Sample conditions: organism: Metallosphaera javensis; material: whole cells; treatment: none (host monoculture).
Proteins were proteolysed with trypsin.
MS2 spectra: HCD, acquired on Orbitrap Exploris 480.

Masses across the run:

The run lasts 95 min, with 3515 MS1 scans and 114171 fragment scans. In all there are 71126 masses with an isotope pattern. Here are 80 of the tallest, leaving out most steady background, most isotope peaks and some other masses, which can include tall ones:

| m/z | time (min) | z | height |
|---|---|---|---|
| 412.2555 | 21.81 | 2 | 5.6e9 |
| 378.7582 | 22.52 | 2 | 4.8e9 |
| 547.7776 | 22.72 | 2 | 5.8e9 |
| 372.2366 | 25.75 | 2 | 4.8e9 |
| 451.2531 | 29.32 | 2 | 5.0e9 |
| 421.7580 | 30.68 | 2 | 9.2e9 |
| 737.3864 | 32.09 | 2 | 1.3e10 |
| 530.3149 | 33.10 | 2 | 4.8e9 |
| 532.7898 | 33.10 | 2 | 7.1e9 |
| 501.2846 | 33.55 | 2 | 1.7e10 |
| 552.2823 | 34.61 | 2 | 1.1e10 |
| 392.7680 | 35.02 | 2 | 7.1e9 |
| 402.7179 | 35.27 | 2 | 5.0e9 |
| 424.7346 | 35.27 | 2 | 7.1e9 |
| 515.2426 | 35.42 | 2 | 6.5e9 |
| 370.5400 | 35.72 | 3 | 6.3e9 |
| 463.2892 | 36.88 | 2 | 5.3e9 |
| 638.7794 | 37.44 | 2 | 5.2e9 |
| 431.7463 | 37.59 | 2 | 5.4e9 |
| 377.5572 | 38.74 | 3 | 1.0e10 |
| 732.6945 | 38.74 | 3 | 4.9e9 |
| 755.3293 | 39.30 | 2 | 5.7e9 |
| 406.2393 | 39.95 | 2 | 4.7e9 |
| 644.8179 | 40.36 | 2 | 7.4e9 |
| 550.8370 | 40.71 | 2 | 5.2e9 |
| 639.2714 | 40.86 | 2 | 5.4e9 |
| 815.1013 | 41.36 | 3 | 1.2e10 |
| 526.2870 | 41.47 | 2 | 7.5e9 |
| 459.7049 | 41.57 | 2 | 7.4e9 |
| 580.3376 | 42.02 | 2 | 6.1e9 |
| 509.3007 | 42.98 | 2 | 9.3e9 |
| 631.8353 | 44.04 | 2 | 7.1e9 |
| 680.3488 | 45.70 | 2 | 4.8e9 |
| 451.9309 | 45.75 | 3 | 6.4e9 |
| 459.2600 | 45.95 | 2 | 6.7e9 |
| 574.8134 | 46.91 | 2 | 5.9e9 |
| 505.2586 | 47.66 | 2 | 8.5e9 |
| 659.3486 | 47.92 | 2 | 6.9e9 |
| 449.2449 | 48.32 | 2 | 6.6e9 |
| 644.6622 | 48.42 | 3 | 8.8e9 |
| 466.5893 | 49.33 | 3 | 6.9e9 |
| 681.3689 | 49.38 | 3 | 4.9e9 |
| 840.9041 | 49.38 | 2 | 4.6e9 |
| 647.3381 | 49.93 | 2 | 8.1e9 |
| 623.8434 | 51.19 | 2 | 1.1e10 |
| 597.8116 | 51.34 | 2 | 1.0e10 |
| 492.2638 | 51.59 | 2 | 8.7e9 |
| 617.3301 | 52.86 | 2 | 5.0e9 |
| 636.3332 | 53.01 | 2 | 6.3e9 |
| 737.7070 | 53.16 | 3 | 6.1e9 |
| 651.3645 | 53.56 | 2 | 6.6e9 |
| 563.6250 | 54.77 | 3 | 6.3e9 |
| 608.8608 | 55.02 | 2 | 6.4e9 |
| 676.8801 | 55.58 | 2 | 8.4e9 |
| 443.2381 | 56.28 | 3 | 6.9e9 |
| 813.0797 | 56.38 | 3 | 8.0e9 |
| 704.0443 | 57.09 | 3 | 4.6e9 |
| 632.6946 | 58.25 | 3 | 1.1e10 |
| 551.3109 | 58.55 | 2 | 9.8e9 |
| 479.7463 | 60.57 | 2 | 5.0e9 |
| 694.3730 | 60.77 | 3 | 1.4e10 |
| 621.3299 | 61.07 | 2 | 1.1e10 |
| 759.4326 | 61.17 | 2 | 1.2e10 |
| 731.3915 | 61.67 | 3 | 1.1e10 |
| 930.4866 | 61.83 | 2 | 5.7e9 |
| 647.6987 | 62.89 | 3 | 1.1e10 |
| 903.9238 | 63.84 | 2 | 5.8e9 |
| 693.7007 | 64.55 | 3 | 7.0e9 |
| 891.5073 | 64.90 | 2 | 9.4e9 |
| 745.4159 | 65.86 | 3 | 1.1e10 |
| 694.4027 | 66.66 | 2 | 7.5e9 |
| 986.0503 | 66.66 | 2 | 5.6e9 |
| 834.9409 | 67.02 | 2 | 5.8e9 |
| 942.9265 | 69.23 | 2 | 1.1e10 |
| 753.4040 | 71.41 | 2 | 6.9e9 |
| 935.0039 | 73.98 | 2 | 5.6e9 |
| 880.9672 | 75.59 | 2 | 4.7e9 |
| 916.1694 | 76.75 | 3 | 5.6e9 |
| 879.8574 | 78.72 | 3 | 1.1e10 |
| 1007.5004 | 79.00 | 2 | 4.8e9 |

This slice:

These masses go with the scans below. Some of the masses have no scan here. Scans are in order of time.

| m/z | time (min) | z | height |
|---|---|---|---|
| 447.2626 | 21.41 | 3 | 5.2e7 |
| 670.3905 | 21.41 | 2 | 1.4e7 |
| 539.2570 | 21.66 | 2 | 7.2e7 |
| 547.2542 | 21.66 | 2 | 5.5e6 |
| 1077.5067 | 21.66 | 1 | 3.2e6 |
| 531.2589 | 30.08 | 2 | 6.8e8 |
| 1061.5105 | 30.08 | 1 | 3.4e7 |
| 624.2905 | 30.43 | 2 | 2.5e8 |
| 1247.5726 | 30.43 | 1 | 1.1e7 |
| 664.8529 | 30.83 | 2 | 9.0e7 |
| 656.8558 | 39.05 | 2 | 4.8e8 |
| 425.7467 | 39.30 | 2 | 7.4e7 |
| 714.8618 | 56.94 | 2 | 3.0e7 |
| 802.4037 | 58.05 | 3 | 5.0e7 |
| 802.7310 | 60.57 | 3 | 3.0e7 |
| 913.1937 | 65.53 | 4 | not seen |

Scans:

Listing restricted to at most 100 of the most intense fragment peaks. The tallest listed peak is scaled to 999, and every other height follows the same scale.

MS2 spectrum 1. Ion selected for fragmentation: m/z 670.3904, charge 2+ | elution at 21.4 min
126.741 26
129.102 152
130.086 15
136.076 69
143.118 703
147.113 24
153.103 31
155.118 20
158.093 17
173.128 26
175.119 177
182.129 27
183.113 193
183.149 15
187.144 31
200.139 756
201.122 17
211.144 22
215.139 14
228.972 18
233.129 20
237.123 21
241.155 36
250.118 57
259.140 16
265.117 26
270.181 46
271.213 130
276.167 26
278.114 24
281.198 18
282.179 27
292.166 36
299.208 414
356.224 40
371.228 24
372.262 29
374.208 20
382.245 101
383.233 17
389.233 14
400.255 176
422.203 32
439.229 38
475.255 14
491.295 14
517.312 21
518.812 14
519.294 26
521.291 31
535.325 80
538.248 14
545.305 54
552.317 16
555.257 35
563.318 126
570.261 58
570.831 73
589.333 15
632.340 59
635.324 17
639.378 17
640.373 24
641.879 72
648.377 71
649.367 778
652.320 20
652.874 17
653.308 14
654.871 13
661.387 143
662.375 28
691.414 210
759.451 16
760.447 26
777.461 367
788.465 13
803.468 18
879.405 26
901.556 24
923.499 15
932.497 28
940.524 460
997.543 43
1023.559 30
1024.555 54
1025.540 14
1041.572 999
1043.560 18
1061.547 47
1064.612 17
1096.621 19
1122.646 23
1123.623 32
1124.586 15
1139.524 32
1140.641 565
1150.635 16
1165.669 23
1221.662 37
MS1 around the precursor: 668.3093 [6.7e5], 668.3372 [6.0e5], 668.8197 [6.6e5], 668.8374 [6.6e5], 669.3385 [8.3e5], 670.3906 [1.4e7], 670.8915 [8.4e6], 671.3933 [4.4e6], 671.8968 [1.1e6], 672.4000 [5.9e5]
Annotation: 136.076 (imm Y); 158.093 (y1-NH3); 175.119 (y1); 183.149 (int PL-CO); 187.144 (int IT-CO); 211.144 (int PL); 215.139 (int IT); 237.123 (int TY-CO); 259.140 (y2-NH3); 265.117 (int TY); 271.213 (a3); 276.167 (y2); 281.198 (b3-H2O); 282.179 (b3-NH3); 292.166 (int YK); 299.208 (b3); 372.262 (a4); 374.208 (int PLY); 382.245 (b4-H2O); 383.233 (b4-NH3); 389.233 (y6²⁺); 400.255 (b4); 422.203 (y3-NH3); 439.229 (y3); 475.255 (int PLYT); 521.291 (y8²⁺); 535.325 (a5); 545.305 (b5-H2O); 552.317 (y4); 563.318 (b5); 632.340 (y5-NH3); 641.879 (y10²⁺); 649.367 (y5); 661.387 (prec-H2O²⁺); 691.414 (b6); 759.451 (y6-H2O); 777.461 (y6); 788.465 (b7); 901.556 (b8); 923.499 (y7-NH3); 940.524 (y7); 1023.559 (y8-H2O); 1024.555 (y8-NH3); 1041.572 (y8); 1064.612 (b9); 1165.669 (b10)
Possible sequences:
1) GKITYKPLYTR (secure)

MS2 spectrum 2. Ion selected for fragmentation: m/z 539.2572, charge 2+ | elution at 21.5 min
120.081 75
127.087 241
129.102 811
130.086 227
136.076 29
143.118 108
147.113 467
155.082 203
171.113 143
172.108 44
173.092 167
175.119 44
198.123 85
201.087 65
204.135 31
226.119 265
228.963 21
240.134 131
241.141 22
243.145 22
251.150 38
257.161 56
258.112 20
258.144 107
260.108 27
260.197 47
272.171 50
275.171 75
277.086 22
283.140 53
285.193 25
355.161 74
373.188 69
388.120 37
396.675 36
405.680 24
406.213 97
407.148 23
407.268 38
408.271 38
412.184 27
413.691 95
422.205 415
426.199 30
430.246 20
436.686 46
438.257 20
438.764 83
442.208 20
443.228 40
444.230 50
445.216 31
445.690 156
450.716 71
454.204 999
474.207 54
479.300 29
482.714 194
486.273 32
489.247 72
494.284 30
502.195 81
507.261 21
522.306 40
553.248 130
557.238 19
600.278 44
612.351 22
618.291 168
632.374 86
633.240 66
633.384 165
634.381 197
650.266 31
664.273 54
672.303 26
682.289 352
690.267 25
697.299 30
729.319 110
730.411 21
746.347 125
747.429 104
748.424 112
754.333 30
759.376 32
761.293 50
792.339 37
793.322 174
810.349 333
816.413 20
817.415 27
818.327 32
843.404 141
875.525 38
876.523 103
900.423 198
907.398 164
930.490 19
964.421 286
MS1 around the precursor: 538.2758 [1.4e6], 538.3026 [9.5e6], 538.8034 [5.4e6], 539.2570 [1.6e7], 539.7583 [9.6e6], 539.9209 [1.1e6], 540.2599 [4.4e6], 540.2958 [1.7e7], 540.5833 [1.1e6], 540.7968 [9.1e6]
Annotation: 127.087 (int GP-CO); 129.102 (y1-H2O); 130.086 (y1-NH3); 143.118 (a2); 147.113 (y1); 155.082 (int GP); 171.113 (b2); 198.123 (int PQ-CO); 226.119 (int PQ); 257.161 (y2-H2O); 258.144 (y2-NH3); 260.108 (int MQ); 275.171 (y2); 277.086 (int EM[Oxidation]); 283.140 (int GPQ); 355.161 (int PQE); 396.675 (y6-H2O²⁺); 405.680 (y6²⁺); 406.213 (y3); 412.184 (int GPQE); 422.205 (y7-CH4SO²⁺); 445.690 (y7-NH3²⁺); 450.716 (y8-CH4SO²⁺); 454.204 (y7²⁺); 474.207 (y8-NH3²⁺); 482.714 (y8²⁺); 489.247 (y4-CH4SO); 502.195 (int PQEM[Oxidation]); 507.261 (b5-H2O); 553.248 (y4); 618.291 (y5-CH4SO); 633.240 (int PQEM[Oxidation]M); 664.273 (y5-H2O); 672.303 (b6); 682.289 (y5); 746.347 (y6-CH4SO); 761.293 (int PQEM[Oxidation]MQ); 792.339 (y6-H2O); 793.322 (y6-NH3); 810.349 (y6); 843.404 (y7-CH4SO); 900.423 (y8-CH4SO); 907.398 (y7); 964.421 (y8)
Possible sequences:
1) LGPQEM[Oxidation]MQK (probable)

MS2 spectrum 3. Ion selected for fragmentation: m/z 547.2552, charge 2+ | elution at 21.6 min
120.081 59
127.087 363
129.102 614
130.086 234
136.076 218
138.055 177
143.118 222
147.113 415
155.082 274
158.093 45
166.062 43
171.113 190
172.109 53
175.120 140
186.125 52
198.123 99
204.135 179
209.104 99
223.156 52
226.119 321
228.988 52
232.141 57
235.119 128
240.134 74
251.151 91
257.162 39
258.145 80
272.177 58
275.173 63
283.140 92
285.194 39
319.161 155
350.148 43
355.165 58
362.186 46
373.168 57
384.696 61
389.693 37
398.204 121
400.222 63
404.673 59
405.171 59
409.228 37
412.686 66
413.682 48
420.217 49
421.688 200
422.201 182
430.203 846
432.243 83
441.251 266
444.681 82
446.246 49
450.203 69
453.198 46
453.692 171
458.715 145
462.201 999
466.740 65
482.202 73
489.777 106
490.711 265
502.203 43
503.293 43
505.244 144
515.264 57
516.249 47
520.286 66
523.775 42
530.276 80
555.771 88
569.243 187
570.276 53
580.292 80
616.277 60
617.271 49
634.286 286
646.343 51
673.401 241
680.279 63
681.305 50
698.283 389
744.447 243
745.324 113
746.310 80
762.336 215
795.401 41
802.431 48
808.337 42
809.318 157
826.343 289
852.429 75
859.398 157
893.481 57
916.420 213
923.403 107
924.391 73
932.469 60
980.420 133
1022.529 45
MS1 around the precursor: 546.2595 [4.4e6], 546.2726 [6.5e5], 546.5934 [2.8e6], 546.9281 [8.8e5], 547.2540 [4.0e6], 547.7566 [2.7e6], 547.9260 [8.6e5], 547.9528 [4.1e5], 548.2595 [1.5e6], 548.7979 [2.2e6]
Compared with scan 2, this peptide measures about 16.00 Da heavier. Recurring here: that scan's b2, y1 and y2. Moved by the same mass, divided by the ion's charge: that scan's y3 to 422.201, y4 to 569.243, y5 to 698.283, y6 to 826.343, y6²⁺ to 413.682.
Annotation: 129.102 (y1-H2O); 130.086 (y1-NH3); 143.118 (a2); 147.113 (y1); 171.113 (b2); 257.162 (y2-H2O); 258.145 (y2-NH3); 275.173 (y2); 283.140 (int GPQ); 404.673 (y6-H2O²⁺); 405.171 (y6-H2O²⁺+i); 413.682 (y6²⁺); 422.201 (y3); 430.203 (y7-CH4SO²⁺); 453.198 (y7-H2O²⁺); 453.692 (y7-NH3²⁺); 458.715 (y8-CH4SO²⁺); 462.201 (y7²⁺); 482.202 (y8-NH3²⁺); 490.711 (y8²⁺); 505.244 (y4-CH4SO); 569.243 (y4); 634.286 (y5-CH4SO); 680.279 (y5-H2O); 698.283 (y5); 808.337 (y6-H2O); 809.318 (y6-NH3); 826.343 (y6); 859.398 (y7-CH4SO); 916.420 (y8-CH4SO); 923.403 (y7); 980.420 (y8)
Possible sequences:
1) LGPQEM[Oxidation]M[Oxidation]QK (secure)

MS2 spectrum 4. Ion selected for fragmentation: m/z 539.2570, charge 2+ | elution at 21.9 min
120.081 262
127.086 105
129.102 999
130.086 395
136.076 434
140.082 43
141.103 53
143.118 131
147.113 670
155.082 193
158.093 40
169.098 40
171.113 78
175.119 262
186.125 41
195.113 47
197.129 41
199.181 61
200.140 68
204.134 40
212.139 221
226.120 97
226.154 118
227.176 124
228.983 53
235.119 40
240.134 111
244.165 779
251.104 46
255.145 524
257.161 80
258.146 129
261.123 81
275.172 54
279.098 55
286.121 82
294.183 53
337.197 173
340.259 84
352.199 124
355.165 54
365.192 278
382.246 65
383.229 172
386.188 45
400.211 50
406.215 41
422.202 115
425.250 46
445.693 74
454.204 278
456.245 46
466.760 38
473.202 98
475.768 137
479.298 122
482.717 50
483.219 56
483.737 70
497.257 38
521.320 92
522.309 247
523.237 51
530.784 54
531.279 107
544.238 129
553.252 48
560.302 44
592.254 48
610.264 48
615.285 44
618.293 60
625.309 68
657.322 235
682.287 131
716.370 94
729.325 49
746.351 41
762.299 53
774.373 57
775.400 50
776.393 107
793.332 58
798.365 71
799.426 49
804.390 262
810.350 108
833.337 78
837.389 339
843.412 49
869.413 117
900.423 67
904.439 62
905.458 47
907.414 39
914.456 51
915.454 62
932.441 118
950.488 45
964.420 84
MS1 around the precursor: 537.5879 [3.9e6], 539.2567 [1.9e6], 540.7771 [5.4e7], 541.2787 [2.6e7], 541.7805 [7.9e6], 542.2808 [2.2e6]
The same precursor as scan 2 and at about the same time. The peaks in common include scan 2's y3, y4, y5, y6, y7, y7²⁺, y8 and y8²⁺.
Annotation: 129.102 (y1-H2O); 130.086 (y1-NH3); 143.118 (a2); 147.113 (y1); 171.113 (b2); 257.161 (y2-H2O); 258.146 (y2-NH3); 275.172 (y2); 406.215 (y3); 445.693 (y7-NH3²⁺); 454.204 (y7²⁺); 482.717 (y8²⁺); 483.219 (y8²⁺+i); 553.252 (y4); 618.293 (y5-CH4SO); 682.287 (y5); 746.351 (y6-CH4SO); 793.332 (y6-NH3); 810.350 (y6); 900.423 (y8-CH4SO); 907.414 (y7); 964.420 (y8)
Possible sequences:
1) LGPQEM[Oxidation]MQK (favoured)
2) LGPQEMM[Oxidation]QK (outside chance)
Too few site-determining ions to place the modification firmly.

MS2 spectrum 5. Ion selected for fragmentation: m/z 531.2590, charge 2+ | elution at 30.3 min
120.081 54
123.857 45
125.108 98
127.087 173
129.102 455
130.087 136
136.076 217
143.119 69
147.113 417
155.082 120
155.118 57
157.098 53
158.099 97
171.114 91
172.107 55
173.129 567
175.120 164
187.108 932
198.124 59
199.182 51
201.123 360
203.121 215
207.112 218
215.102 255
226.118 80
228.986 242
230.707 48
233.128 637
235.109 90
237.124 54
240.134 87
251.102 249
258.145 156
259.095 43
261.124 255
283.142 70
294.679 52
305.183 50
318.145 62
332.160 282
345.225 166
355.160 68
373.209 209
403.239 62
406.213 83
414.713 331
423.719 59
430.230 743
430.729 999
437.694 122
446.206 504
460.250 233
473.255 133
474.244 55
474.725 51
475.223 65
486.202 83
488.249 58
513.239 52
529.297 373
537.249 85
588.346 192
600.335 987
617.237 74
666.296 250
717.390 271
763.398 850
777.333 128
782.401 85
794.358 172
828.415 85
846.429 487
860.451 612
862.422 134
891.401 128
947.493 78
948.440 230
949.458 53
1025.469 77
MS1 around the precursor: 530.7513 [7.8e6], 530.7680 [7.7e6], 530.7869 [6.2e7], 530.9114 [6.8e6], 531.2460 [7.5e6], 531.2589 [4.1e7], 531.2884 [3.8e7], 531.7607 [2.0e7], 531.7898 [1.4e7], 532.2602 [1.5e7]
Against scan 2, the neutral mass is about 16.00 Da lighter. The peaks in common include scan 2's b2, y1 and y3. Shifted by that mass, divided by the ion's charge: scan 2's y4 to 537.249, y5 to 666.296, y6 to 794.358, y7 to 891.401, y7²⁺ to 446.206.
Annotation: 129.102 (y1-H2O); 130.087 (y1-NH3); 143.119 (a2); 147.113 (y1); 171.114 (b2); 258.145 (y2-NH3); 406.213 (y3); 437.694 (y7-NH3²⁺); 446.206 (y7²⁺); 474.725 (y8²⁺); 537.249 (y4); 666.296 (y5); 777.333 (y6-NH3); 794.358 (y6); 891.401 (y7); 948.440 (y8)
Possible sequences:
1) LGPQEMMQK (secure)

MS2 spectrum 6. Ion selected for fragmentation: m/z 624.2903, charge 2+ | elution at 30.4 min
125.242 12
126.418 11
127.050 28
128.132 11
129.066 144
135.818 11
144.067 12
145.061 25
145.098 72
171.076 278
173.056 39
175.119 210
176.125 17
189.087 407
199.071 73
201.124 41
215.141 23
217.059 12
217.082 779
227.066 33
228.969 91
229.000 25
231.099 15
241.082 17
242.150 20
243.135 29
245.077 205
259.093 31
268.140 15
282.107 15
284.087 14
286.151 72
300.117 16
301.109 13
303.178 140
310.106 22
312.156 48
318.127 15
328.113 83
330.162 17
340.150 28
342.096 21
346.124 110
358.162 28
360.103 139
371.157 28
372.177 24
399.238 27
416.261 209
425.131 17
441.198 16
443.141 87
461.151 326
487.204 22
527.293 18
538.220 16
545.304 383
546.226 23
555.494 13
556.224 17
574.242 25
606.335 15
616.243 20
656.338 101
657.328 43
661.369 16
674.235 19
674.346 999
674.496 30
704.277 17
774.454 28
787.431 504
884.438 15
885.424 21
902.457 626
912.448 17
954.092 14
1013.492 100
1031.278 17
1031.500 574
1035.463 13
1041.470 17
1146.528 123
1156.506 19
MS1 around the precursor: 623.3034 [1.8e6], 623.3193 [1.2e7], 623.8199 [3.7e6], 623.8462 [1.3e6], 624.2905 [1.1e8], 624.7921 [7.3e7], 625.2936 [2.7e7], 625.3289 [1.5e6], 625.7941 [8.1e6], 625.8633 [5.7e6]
Annotation: 175.119 (y1); 189.087 (a2); 199.071 (b2-H2O); 215.141 (int IE-CO); 217.082 (b2); 227.066 (int DE-H2O); 231.099 (int EE-CO); 241.082 (int EE-H2O); 242.150 (int IQ); 243.135 (int IE); 245.077 (int DE); 259.093 (int EE); 286.151 (y2-NH3); 303.178 (y2); 318.127 (a3); 328.113 (b3-H2O); 340.150 (int EDI-H2O); 342.096 (int DED-H2O); 346.124 (b3); 358.162 (int EDI); 360.103 (int DED); 372.177 (int IEE); 399.238 (y3-NH3); 416.261 (y3); 443.141 (b4-H2O); 461.151 (b4); 487.204 (int EDIE); 527.293 (y4-H2O); 545.304 (y4); 556.224 (b5-H2O); 656.338 (y5-H2O); 674.346 (y5); 787.431 (y6); 885.424 (y7-NH3); 902.457 (y7); 1013.492 (y8-H2O); 1031.500 (y8); 1146.528 (y9)
Possible sequences:
1) TDEDIEEIQR (secure)

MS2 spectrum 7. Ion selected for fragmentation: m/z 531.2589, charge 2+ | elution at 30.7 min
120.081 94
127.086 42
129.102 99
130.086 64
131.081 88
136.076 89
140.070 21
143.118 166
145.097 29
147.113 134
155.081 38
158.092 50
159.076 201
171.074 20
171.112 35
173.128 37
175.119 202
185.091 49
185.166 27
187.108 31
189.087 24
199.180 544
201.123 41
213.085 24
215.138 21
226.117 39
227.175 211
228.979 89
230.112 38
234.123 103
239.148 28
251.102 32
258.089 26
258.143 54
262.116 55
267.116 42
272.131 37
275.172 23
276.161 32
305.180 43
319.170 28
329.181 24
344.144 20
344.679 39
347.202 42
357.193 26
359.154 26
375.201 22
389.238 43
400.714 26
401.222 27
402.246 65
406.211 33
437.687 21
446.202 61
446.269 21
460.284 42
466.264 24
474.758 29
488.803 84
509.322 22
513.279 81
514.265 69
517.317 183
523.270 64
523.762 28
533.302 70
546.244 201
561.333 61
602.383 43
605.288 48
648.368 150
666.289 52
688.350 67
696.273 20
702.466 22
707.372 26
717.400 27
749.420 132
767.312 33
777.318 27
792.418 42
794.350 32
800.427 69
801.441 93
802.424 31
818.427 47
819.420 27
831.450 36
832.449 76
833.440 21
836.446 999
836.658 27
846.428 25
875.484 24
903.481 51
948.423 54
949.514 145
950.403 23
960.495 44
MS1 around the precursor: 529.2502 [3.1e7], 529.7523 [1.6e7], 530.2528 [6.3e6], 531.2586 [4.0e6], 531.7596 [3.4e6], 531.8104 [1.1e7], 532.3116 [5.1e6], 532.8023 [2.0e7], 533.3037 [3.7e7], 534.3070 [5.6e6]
Same precursor as scan 5 and at about the same time. Recurring here: that scan's b2, y1, y3, y5, y6, y7²⁺ and y8.
Annotation: 129.102 (y1-H2O); 130.086 (y1-NH3); 143.118 (a2); 147.113 (y1); 171.112 (b2); 258.143 (y2-NH3); 275.172 (y2); 406.211 (y3); 437.687 (y7-NH3²⁺); 446.202 (y7²⁺); 666.289 (y5); 777.318 (y6-NH3); 794.350 (y6); 948.423 (y8)
Possible sequences:
1) LGPQEMMQK (probable)
Probable second peptide in the scan: ILSTSTIATR [z=2] - 175.119 (y1); 227.175 (b2); 347.202 (y3); 460.284 (y4); 561.333 (y5); 648.368 (y6); 836.446 (y8)

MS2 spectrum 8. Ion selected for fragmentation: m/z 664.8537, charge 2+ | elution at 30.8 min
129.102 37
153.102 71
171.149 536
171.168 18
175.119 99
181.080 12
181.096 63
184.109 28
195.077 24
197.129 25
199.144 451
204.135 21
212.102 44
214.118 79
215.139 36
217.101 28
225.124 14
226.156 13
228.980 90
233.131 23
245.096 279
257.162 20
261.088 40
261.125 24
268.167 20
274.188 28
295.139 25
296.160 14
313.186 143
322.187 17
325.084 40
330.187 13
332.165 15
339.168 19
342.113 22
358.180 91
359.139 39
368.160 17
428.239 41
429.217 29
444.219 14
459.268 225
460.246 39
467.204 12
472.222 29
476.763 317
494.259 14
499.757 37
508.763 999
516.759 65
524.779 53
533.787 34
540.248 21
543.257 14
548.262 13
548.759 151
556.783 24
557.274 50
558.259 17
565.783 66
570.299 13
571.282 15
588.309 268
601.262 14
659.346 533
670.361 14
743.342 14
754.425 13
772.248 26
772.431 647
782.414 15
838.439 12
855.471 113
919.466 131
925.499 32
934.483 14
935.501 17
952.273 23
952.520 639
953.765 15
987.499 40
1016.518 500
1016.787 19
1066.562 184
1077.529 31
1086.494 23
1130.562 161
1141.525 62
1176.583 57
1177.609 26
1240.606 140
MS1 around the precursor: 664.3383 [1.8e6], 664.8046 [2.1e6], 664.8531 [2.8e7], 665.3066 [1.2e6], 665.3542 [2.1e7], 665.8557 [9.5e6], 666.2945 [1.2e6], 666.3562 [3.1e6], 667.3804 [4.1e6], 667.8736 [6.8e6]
Annotation: 171.149 (a2); 175.119 (y1); 184.109 (int NP-CO); 199.144 (b2); 212.102 (int NP); 214.118 (int VN); 217.101 (int PM[Oxidation]-CO); 233.131 (int M[Oxidation]L-CO); 245.096 (int PM[Oxidation]); 257.162 (y2-NH3); 261.125 (int M[Oxidation]L); 274.188 (y2); 296.160 (b3-NH3); 313.186 (b3); 332.165 (int M[Oxidation]LA); 358.180 (int PM[Oxidation]L); 359.139 (int NPM[Oxidation]); 429.217 (int PM[Oxidation]LA); 459.268 (y4); 472.222 (int NPM[Oxidation]L); 476.763 (y9-CH4SO²⁺); 499.757 (y9-H2O²⁺); 508.763 (y9²⁺); 533.787 (y10-CH4SO²⁺); 540.248 (b5-NH3); 556.783 (y10-H2O²⁺); 557.274 (b5); 558.259 (int PM[Oxidation]LAE); 565.783 (y10²⁺); 570.299 (y5-H2O); 571.282 (y5-NH3); 588.309 (y5); 659.346 (y6); 670.361 (b6); 754.425 (y7-H2O); 772.431 (y7); 855.471 (y8-CH4SO); 919.466 (y8); 952.520 (y9-CH4SO); 1016.518 (y9); 1066.562 (y10-CH4SO); 1130.562 (y10)
Possible sequences:
1) VVNPM[Oxidation]LAEGQVR (secure)

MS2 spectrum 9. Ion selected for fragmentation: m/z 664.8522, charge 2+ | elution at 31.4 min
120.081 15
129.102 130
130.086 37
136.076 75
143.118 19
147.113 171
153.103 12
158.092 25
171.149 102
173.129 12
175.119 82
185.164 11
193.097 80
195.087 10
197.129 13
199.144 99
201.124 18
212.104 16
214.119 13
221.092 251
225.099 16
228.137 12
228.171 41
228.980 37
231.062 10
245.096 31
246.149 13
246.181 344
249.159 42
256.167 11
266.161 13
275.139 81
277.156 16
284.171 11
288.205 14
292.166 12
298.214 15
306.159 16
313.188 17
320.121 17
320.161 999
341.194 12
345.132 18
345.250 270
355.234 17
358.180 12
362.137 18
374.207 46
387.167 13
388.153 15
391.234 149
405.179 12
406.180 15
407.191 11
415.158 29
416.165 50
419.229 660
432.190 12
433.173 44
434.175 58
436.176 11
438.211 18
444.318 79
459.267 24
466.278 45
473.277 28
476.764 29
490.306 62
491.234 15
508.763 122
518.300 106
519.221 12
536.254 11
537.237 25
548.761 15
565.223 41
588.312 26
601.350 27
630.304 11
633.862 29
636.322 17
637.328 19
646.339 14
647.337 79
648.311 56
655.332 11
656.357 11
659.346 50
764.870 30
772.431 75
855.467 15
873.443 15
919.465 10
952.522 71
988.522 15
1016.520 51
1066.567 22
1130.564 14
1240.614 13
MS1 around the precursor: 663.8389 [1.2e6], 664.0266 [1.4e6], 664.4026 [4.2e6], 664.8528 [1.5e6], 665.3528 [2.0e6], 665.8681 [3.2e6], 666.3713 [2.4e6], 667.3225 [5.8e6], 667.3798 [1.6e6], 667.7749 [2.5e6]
Same precursor as scan 8. The peaks in common include that scan's y4, y5, y6, y7, y8, y9, y9²⁺ and y10.
Annotation: 158.092 (y1-NH3); 171.149 (a2); 175.119 (y1); 199.144 (b2); 313.188 (b3); 459.267 (y4); 476.764 (y9-CH4SO²⁺); 508.763 (y9²⁺); 588.312 (y5); 659.346 (y6); 772.431 (y7); 855.467 (y8-CH4SO); 919.465 (y8); 952.522 (y9-CH4SO); 1016.520 (y9); 1066.567 (y10-CH4SO); 1130.564 (y10)
Possible sequences:
1) VVNPM[Oxidation]LAEGQVR (probable)

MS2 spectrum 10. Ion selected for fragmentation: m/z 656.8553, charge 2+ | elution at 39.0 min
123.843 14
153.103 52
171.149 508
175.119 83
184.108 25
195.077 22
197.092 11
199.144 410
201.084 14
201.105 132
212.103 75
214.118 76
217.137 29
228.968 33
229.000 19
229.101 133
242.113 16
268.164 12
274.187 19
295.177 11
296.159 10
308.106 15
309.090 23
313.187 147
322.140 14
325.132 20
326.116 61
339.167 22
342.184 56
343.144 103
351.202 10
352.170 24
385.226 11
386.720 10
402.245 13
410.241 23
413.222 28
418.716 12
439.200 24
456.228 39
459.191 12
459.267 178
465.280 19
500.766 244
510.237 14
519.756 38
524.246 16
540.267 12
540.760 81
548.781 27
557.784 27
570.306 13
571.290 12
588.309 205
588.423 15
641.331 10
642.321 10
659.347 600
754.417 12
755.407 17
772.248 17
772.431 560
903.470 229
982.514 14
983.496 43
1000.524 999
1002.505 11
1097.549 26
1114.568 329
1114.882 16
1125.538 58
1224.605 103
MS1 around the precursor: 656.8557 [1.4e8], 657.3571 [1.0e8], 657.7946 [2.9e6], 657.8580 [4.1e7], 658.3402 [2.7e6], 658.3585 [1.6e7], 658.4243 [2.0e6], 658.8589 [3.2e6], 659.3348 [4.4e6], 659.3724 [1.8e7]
Against scan 9, the neutral mass is about 15.99 Da lighter. The peaks in common include scan 9's b2, b3, y1, y4, y5, y6 and y7. Moved by the same mass, divided by the ion's charge: scan 9's y8 to 903.470, y9 to 1000.524, y9²⁺ to 500.766, y10 to 1114.568.
Annotation: 171.149 (a2); 175.119 (y1); 184.108 (int NP-CO); 199.144 (b2); 201.105 (int PM-CO); 212.103 (int NP); 214.118 (int VN); 229.101 (int PM); 274.187 (y2); 295.177 (b3-H2O); 296.159 (b3-NH3); 313.187 (b3); 342.184 (int PML); 343.144 (int NPM); 386.720 (y7²⁺); 402.245 (y3); 410.241 (b4); 413.222 (int PMLA); 456.228 (int NPML); 459.267 (y4); 500.766 (y9²⁺); 548.781 (y10-H2O²⁺); 557.784 (y10²⁺); 588.309 (y5); 641.331 (y6-H2O); 642.321 (y6-NH3); 659.347 (y6); 754.417 (y7-H2O); 755.407 (y7-NH3); 772.431 (y7); 903.470 (y8); 982.514 (y9-H2O); 983.496 (y9-NH3); 1000.524 (y9); 1097.549 (y10-NH3); 1114.568 (y10)
Possible sequences:
1) VVNPMLAEGQVR (secure)

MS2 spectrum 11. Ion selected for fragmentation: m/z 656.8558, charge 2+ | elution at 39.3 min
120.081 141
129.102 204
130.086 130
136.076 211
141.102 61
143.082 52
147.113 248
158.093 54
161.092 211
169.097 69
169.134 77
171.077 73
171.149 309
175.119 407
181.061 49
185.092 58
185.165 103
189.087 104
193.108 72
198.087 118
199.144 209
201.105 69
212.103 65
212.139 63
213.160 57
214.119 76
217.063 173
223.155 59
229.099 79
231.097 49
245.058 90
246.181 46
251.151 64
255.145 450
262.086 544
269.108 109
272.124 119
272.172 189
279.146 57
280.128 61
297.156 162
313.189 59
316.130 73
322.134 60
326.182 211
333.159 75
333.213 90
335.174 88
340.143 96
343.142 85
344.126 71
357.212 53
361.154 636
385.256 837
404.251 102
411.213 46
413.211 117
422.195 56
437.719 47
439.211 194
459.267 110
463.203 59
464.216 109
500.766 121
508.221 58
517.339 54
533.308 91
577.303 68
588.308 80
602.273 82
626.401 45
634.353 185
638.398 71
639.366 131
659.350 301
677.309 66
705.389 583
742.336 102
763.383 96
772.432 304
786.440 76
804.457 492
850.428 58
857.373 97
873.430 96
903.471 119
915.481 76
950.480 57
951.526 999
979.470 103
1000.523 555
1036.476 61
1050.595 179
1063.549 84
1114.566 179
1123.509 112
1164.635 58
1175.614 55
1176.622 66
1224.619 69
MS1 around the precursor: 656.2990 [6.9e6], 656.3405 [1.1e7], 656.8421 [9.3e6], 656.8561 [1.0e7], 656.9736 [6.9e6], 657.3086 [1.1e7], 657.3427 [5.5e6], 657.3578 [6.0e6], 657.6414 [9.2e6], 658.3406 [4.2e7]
The same precursor as scan 10 and at about the same time. The peaks in common include scan 10's y4, y5, y6, y7, y8, y9, y9²⁺ and y10.
Annotation: 158.093 (y1-NH3); 171.149 (a2); 175.119 (y1); 199.144 (b2); 313.189 (b3); 459.267 (y4); 500.766 (y9²⁺); 588.308 (y5); 659.350 (y6); 772.432 (y7); 903.471 (y8); 1000.523 (y9); 1114.566 (y10)
Possible sequences:
1) VVNPMLAEGQVR (secure)
Probable second peptide in the scan: HMAVYGTTEEDM[Oxidation]ALASVK [z=3] - 147.113 (y1); 246.181 (y2); 269.108 (b2); 333.213 (y3); 340.143 (b3); 404.251 (y4); 439.211 (b4); 602.273 (b5); 850.428 (y8); 979.470 (y9)

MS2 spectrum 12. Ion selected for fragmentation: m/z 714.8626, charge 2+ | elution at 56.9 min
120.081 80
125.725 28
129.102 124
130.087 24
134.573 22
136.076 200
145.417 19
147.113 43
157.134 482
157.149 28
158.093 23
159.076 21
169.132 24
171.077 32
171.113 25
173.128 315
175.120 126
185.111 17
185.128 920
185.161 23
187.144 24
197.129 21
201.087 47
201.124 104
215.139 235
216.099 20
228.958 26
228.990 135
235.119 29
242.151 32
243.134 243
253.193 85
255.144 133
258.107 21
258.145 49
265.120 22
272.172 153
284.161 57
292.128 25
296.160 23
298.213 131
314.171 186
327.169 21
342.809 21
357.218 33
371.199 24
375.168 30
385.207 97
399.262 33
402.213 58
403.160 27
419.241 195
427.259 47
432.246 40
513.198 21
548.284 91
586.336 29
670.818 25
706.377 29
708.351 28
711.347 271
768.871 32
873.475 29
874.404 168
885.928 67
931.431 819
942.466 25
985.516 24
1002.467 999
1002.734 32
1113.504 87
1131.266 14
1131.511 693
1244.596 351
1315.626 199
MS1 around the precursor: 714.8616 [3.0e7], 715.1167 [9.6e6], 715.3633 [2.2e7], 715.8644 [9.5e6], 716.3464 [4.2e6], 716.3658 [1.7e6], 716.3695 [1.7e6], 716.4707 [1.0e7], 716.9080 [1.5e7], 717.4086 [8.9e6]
Annotation: 120.081 (imm F); 136.076 (imm Y); 157.134 (a2); 158.093 (y1-NH3); 175.120 (y1); 185.128 (b2); 201.087 (int EA); 215.139 (int LE-CO); 243.134 (int LE); 255.144 (y2-NH3); 258.107 (int EAG); 272.172 (y2); 292.128 (int AGY); 296.160 (int ALE-H2O); 298.213 (b3); 314.171 (int ALE); 385.207 (int ALEA); 399.262 (a4); 402.213 (y3-NH3); 419.241 (y3); 427.259 (b4); 513.198 (int GYYE); 548.284 (y4); 711.347 (y5); 874.404 (y6); 931.431 (y7); 1002.467 (y8); 1113.504 (y9-H2O); 1131.511 (y9); 1244.596 (y10); 1315.626 (y11)
Possible sequences:
1) IALEAGYYEFPR (secure)

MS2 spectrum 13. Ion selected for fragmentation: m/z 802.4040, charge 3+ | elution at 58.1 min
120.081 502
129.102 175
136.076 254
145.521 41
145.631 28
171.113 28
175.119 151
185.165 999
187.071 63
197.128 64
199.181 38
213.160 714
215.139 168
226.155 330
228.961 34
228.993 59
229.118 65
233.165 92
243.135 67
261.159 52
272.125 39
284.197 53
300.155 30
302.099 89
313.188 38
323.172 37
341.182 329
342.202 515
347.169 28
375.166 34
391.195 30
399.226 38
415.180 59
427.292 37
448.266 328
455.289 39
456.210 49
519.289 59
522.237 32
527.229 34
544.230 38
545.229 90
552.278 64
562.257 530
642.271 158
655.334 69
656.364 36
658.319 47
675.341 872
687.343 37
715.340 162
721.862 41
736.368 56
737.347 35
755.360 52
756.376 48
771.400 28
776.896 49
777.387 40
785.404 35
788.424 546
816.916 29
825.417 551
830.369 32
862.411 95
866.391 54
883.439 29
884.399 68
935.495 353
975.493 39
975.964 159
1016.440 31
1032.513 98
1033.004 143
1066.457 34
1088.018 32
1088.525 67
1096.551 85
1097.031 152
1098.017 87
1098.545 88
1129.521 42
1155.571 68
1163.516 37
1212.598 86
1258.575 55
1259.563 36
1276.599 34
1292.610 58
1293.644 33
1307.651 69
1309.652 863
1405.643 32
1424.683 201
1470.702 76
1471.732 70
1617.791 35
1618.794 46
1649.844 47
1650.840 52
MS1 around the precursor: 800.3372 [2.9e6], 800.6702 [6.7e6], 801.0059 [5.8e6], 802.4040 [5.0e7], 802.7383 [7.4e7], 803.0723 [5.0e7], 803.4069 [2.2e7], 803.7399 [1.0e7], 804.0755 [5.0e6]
Annotation: 120.081 (imm F); 136.076 (imm Y); 171.113 (int IG); 175.119 (y1); 185.165 (a2); 187.071 (int GE); 213.160 (b2); 215.139 (int EI-CO); 226.155 (int PK); 229.118 (int VE); 233.165 (int FI-CO); 243.135 (int EI); 261.159 (int FI); 300.155 (int EIG); 302.099 (int GED); 341.182 (int DPK); 342.202 (b3); 375.166 (int PGGY); 391.195 (y3); 399.226 (int VEIG); 415.180 (int IGED); 427.292 (a4); 455.289 (b4); 456.210 (int DPKD); 522.237 (int PGGYF); 545.229 (y5-NH3); 552.278 (int PKDPGG); 562.257 (y5); 655.334 (y12²⁺); 658.319 (y6-NH3); 675.341 (y6); 756.376 (b7); 771.400 (y7-NH3); 776.896 (y14²⁺); 788.424 (y7); 816.916 (y15-NH3²⁺); 825.417 (y15²⁺); 935.495 (y8); 975.964 (y18²⁺); 1032.513 (y19²⁺); 1088.018 (y20-H2O²⁺); 1088.525 (y20-NH3²⁺); 1096.551 (b10); 1097.031 (y20²⁺); 1098.545 (y9); 1155.571 (y10); 1212.598 (y11); 1292.610 (y12-NH3); 1307.651 (b13); 1309.652 (y12); 1424.683 (y13); 1470.702 (b14); 1617.791 (b15); 1618.794 (b15+i); 1649.844 (y15); 1650.840 (y15+i)
Possible sequences:
1) LVEIGEDPKDPGGYFIINGSER (secure)

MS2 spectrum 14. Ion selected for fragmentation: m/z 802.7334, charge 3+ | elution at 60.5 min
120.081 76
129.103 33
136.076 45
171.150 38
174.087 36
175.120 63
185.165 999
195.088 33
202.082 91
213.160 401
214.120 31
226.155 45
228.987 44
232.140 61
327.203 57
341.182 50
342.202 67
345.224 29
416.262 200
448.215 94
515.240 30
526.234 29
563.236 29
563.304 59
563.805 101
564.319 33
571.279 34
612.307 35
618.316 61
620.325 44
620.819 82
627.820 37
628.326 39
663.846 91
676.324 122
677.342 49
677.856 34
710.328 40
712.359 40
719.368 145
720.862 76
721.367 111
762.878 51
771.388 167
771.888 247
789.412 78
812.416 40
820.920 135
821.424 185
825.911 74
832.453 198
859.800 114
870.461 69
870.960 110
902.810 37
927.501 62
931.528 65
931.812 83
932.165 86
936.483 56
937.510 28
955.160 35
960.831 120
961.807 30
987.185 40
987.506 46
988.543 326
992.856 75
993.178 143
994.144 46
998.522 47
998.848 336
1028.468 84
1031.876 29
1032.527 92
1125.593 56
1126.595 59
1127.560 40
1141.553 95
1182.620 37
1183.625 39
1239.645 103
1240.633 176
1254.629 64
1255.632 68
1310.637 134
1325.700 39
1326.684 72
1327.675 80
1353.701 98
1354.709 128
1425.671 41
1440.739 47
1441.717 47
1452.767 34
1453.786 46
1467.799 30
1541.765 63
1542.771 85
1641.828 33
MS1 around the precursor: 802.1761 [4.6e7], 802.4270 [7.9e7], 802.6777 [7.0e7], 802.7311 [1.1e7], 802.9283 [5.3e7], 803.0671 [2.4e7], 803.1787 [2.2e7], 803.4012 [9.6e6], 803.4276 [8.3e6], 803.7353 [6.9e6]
Relative to scan 13, the neutral mass is about 0.99 Da heavier. The peaks in common include that scan's b2, b3 and y1. Moved by the same mass: scan 13's y5 to 563.236, y6 to 676.324, y7 to 789.412, y8 to 936.483, y12 to 1310.637.
Annotation: 120.081 (imm F); 136.076 (imm Y); 175.120 (y1); 185.165 (a2); 213.160 (b2); 341.182 (int DPK); 342.202 (b3); 448.215 (y4); 563.236 (y5); 676.324 (y6); 789.412 (y7); 825.911 (y15²⁺); 936.483 (y8); 1310.637 (y12); 1425.671 (y13)
Possible sequences:
1) LVEIGEDPKDPGGYFIIN[Deamidated]GSER (secure)

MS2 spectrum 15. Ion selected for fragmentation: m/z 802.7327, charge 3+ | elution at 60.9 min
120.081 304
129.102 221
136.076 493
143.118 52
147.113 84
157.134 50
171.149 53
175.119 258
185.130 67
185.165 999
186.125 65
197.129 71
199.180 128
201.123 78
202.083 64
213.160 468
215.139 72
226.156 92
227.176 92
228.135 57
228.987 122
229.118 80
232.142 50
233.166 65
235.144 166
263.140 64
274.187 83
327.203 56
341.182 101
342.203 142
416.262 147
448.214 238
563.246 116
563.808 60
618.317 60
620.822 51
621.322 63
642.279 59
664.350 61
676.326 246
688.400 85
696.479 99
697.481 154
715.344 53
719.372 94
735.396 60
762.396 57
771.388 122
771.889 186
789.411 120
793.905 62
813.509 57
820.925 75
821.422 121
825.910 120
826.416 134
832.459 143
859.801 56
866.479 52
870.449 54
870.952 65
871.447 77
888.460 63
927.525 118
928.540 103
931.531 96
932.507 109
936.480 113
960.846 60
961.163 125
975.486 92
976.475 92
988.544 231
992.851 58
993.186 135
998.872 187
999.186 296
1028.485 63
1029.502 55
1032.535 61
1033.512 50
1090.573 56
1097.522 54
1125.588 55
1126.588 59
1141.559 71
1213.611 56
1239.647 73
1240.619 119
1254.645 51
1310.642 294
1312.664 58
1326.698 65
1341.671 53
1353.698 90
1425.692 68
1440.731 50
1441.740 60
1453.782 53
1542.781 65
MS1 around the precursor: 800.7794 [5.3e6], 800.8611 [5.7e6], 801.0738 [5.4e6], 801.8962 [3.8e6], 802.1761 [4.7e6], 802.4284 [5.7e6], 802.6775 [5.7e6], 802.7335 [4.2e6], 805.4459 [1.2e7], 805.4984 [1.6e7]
Same precursor as scan 14 and at about the same time. Recurring here: that scan's y1, y4, y5, y6, y7, y8, y12 and y15²⁺.
Annotation: 120.081 (imm F); 136.076 (imm Y); 175.119 (y1); 185.165 (a2); 213.160 (b2); 341.182 (int DPK); 342.203 (b3); 448.214 (y4); 563.246 (y5); 676.326 (y6); 789.411 (y7); 825.910 (y15²⁺); 826.416 (y15²⁺+i); 936.480 (y8); 1097.522 (y20²⁺); 1310.642 (y12)
Possible sequences:
1) LVEIGEDPKDPGGYFIIN[Deamidated]GSER (secure)

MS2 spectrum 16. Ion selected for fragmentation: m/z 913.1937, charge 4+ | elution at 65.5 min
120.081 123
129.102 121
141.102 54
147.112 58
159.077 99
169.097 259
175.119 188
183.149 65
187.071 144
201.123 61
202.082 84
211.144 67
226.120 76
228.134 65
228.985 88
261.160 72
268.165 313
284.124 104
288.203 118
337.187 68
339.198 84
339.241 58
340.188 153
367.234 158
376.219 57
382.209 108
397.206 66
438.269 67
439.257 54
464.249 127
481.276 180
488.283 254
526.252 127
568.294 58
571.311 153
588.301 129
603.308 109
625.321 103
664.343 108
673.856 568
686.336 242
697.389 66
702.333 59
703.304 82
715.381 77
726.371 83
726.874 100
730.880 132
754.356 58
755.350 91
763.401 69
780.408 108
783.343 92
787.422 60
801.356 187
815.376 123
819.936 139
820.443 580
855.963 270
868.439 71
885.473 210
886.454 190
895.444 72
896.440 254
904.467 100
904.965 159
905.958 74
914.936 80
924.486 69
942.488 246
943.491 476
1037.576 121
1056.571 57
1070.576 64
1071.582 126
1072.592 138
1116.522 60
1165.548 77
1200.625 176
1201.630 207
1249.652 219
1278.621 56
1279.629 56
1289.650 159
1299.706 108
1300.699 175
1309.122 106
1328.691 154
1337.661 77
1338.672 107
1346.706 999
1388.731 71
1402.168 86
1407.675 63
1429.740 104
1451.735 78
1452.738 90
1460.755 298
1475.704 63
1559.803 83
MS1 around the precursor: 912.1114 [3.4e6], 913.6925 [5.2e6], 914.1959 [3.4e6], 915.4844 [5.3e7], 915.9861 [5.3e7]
Annotation: 120.081 (imm F); 129.102 (y1-H2O); 147.112 (y1); 159.077 (a2); 187.071 (b2); 201.123 (y2-NH3); 382.209 (y7²⁺); 664.343 (y6); 763.401 (y7); 1165.548 (y11); 1278.621 (y12); 1279.629 (y12+i); 1407.675 (y13)
Possible sequences:
1) GEINSSIFSVGQSLGHTEYHVELSDEAVANFNAK (uncertain)

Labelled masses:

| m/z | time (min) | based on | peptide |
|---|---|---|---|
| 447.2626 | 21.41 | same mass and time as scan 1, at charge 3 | GKITYKPLYTR |
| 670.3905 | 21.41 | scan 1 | GKITYKPLYTR |
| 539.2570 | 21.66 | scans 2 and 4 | LGPQEM[Oxidation]MQK |
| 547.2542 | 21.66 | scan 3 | LGPQEM[Oxidation]M[Oxidation]QK |
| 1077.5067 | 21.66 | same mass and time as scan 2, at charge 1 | LGPQEM[Oxidation]MQK |
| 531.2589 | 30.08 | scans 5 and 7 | LGPQEMMQK |
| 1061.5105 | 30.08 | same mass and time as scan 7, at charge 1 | LGPQEMMQK |
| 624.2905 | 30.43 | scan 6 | TDEDIEEIQR |
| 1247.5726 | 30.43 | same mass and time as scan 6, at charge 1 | TDEDIEEIQR |
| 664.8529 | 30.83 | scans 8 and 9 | VVNPM[Oxidation]LAEGQVR |
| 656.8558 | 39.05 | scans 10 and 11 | VVNPMLAEGQVR |
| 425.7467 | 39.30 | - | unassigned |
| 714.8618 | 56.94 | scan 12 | IALEAGYYEFPR |
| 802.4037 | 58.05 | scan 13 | LVEIGEDPKDPGGYFIINGSER |
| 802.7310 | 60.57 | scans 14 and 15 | LVEIGEDPKDPGGYFIIN[Deamidated]GSER |
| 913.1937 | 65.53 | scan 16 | GEINSSIFSVGQSLGHTEYHVELSDEAVANFNAK (uncertain) |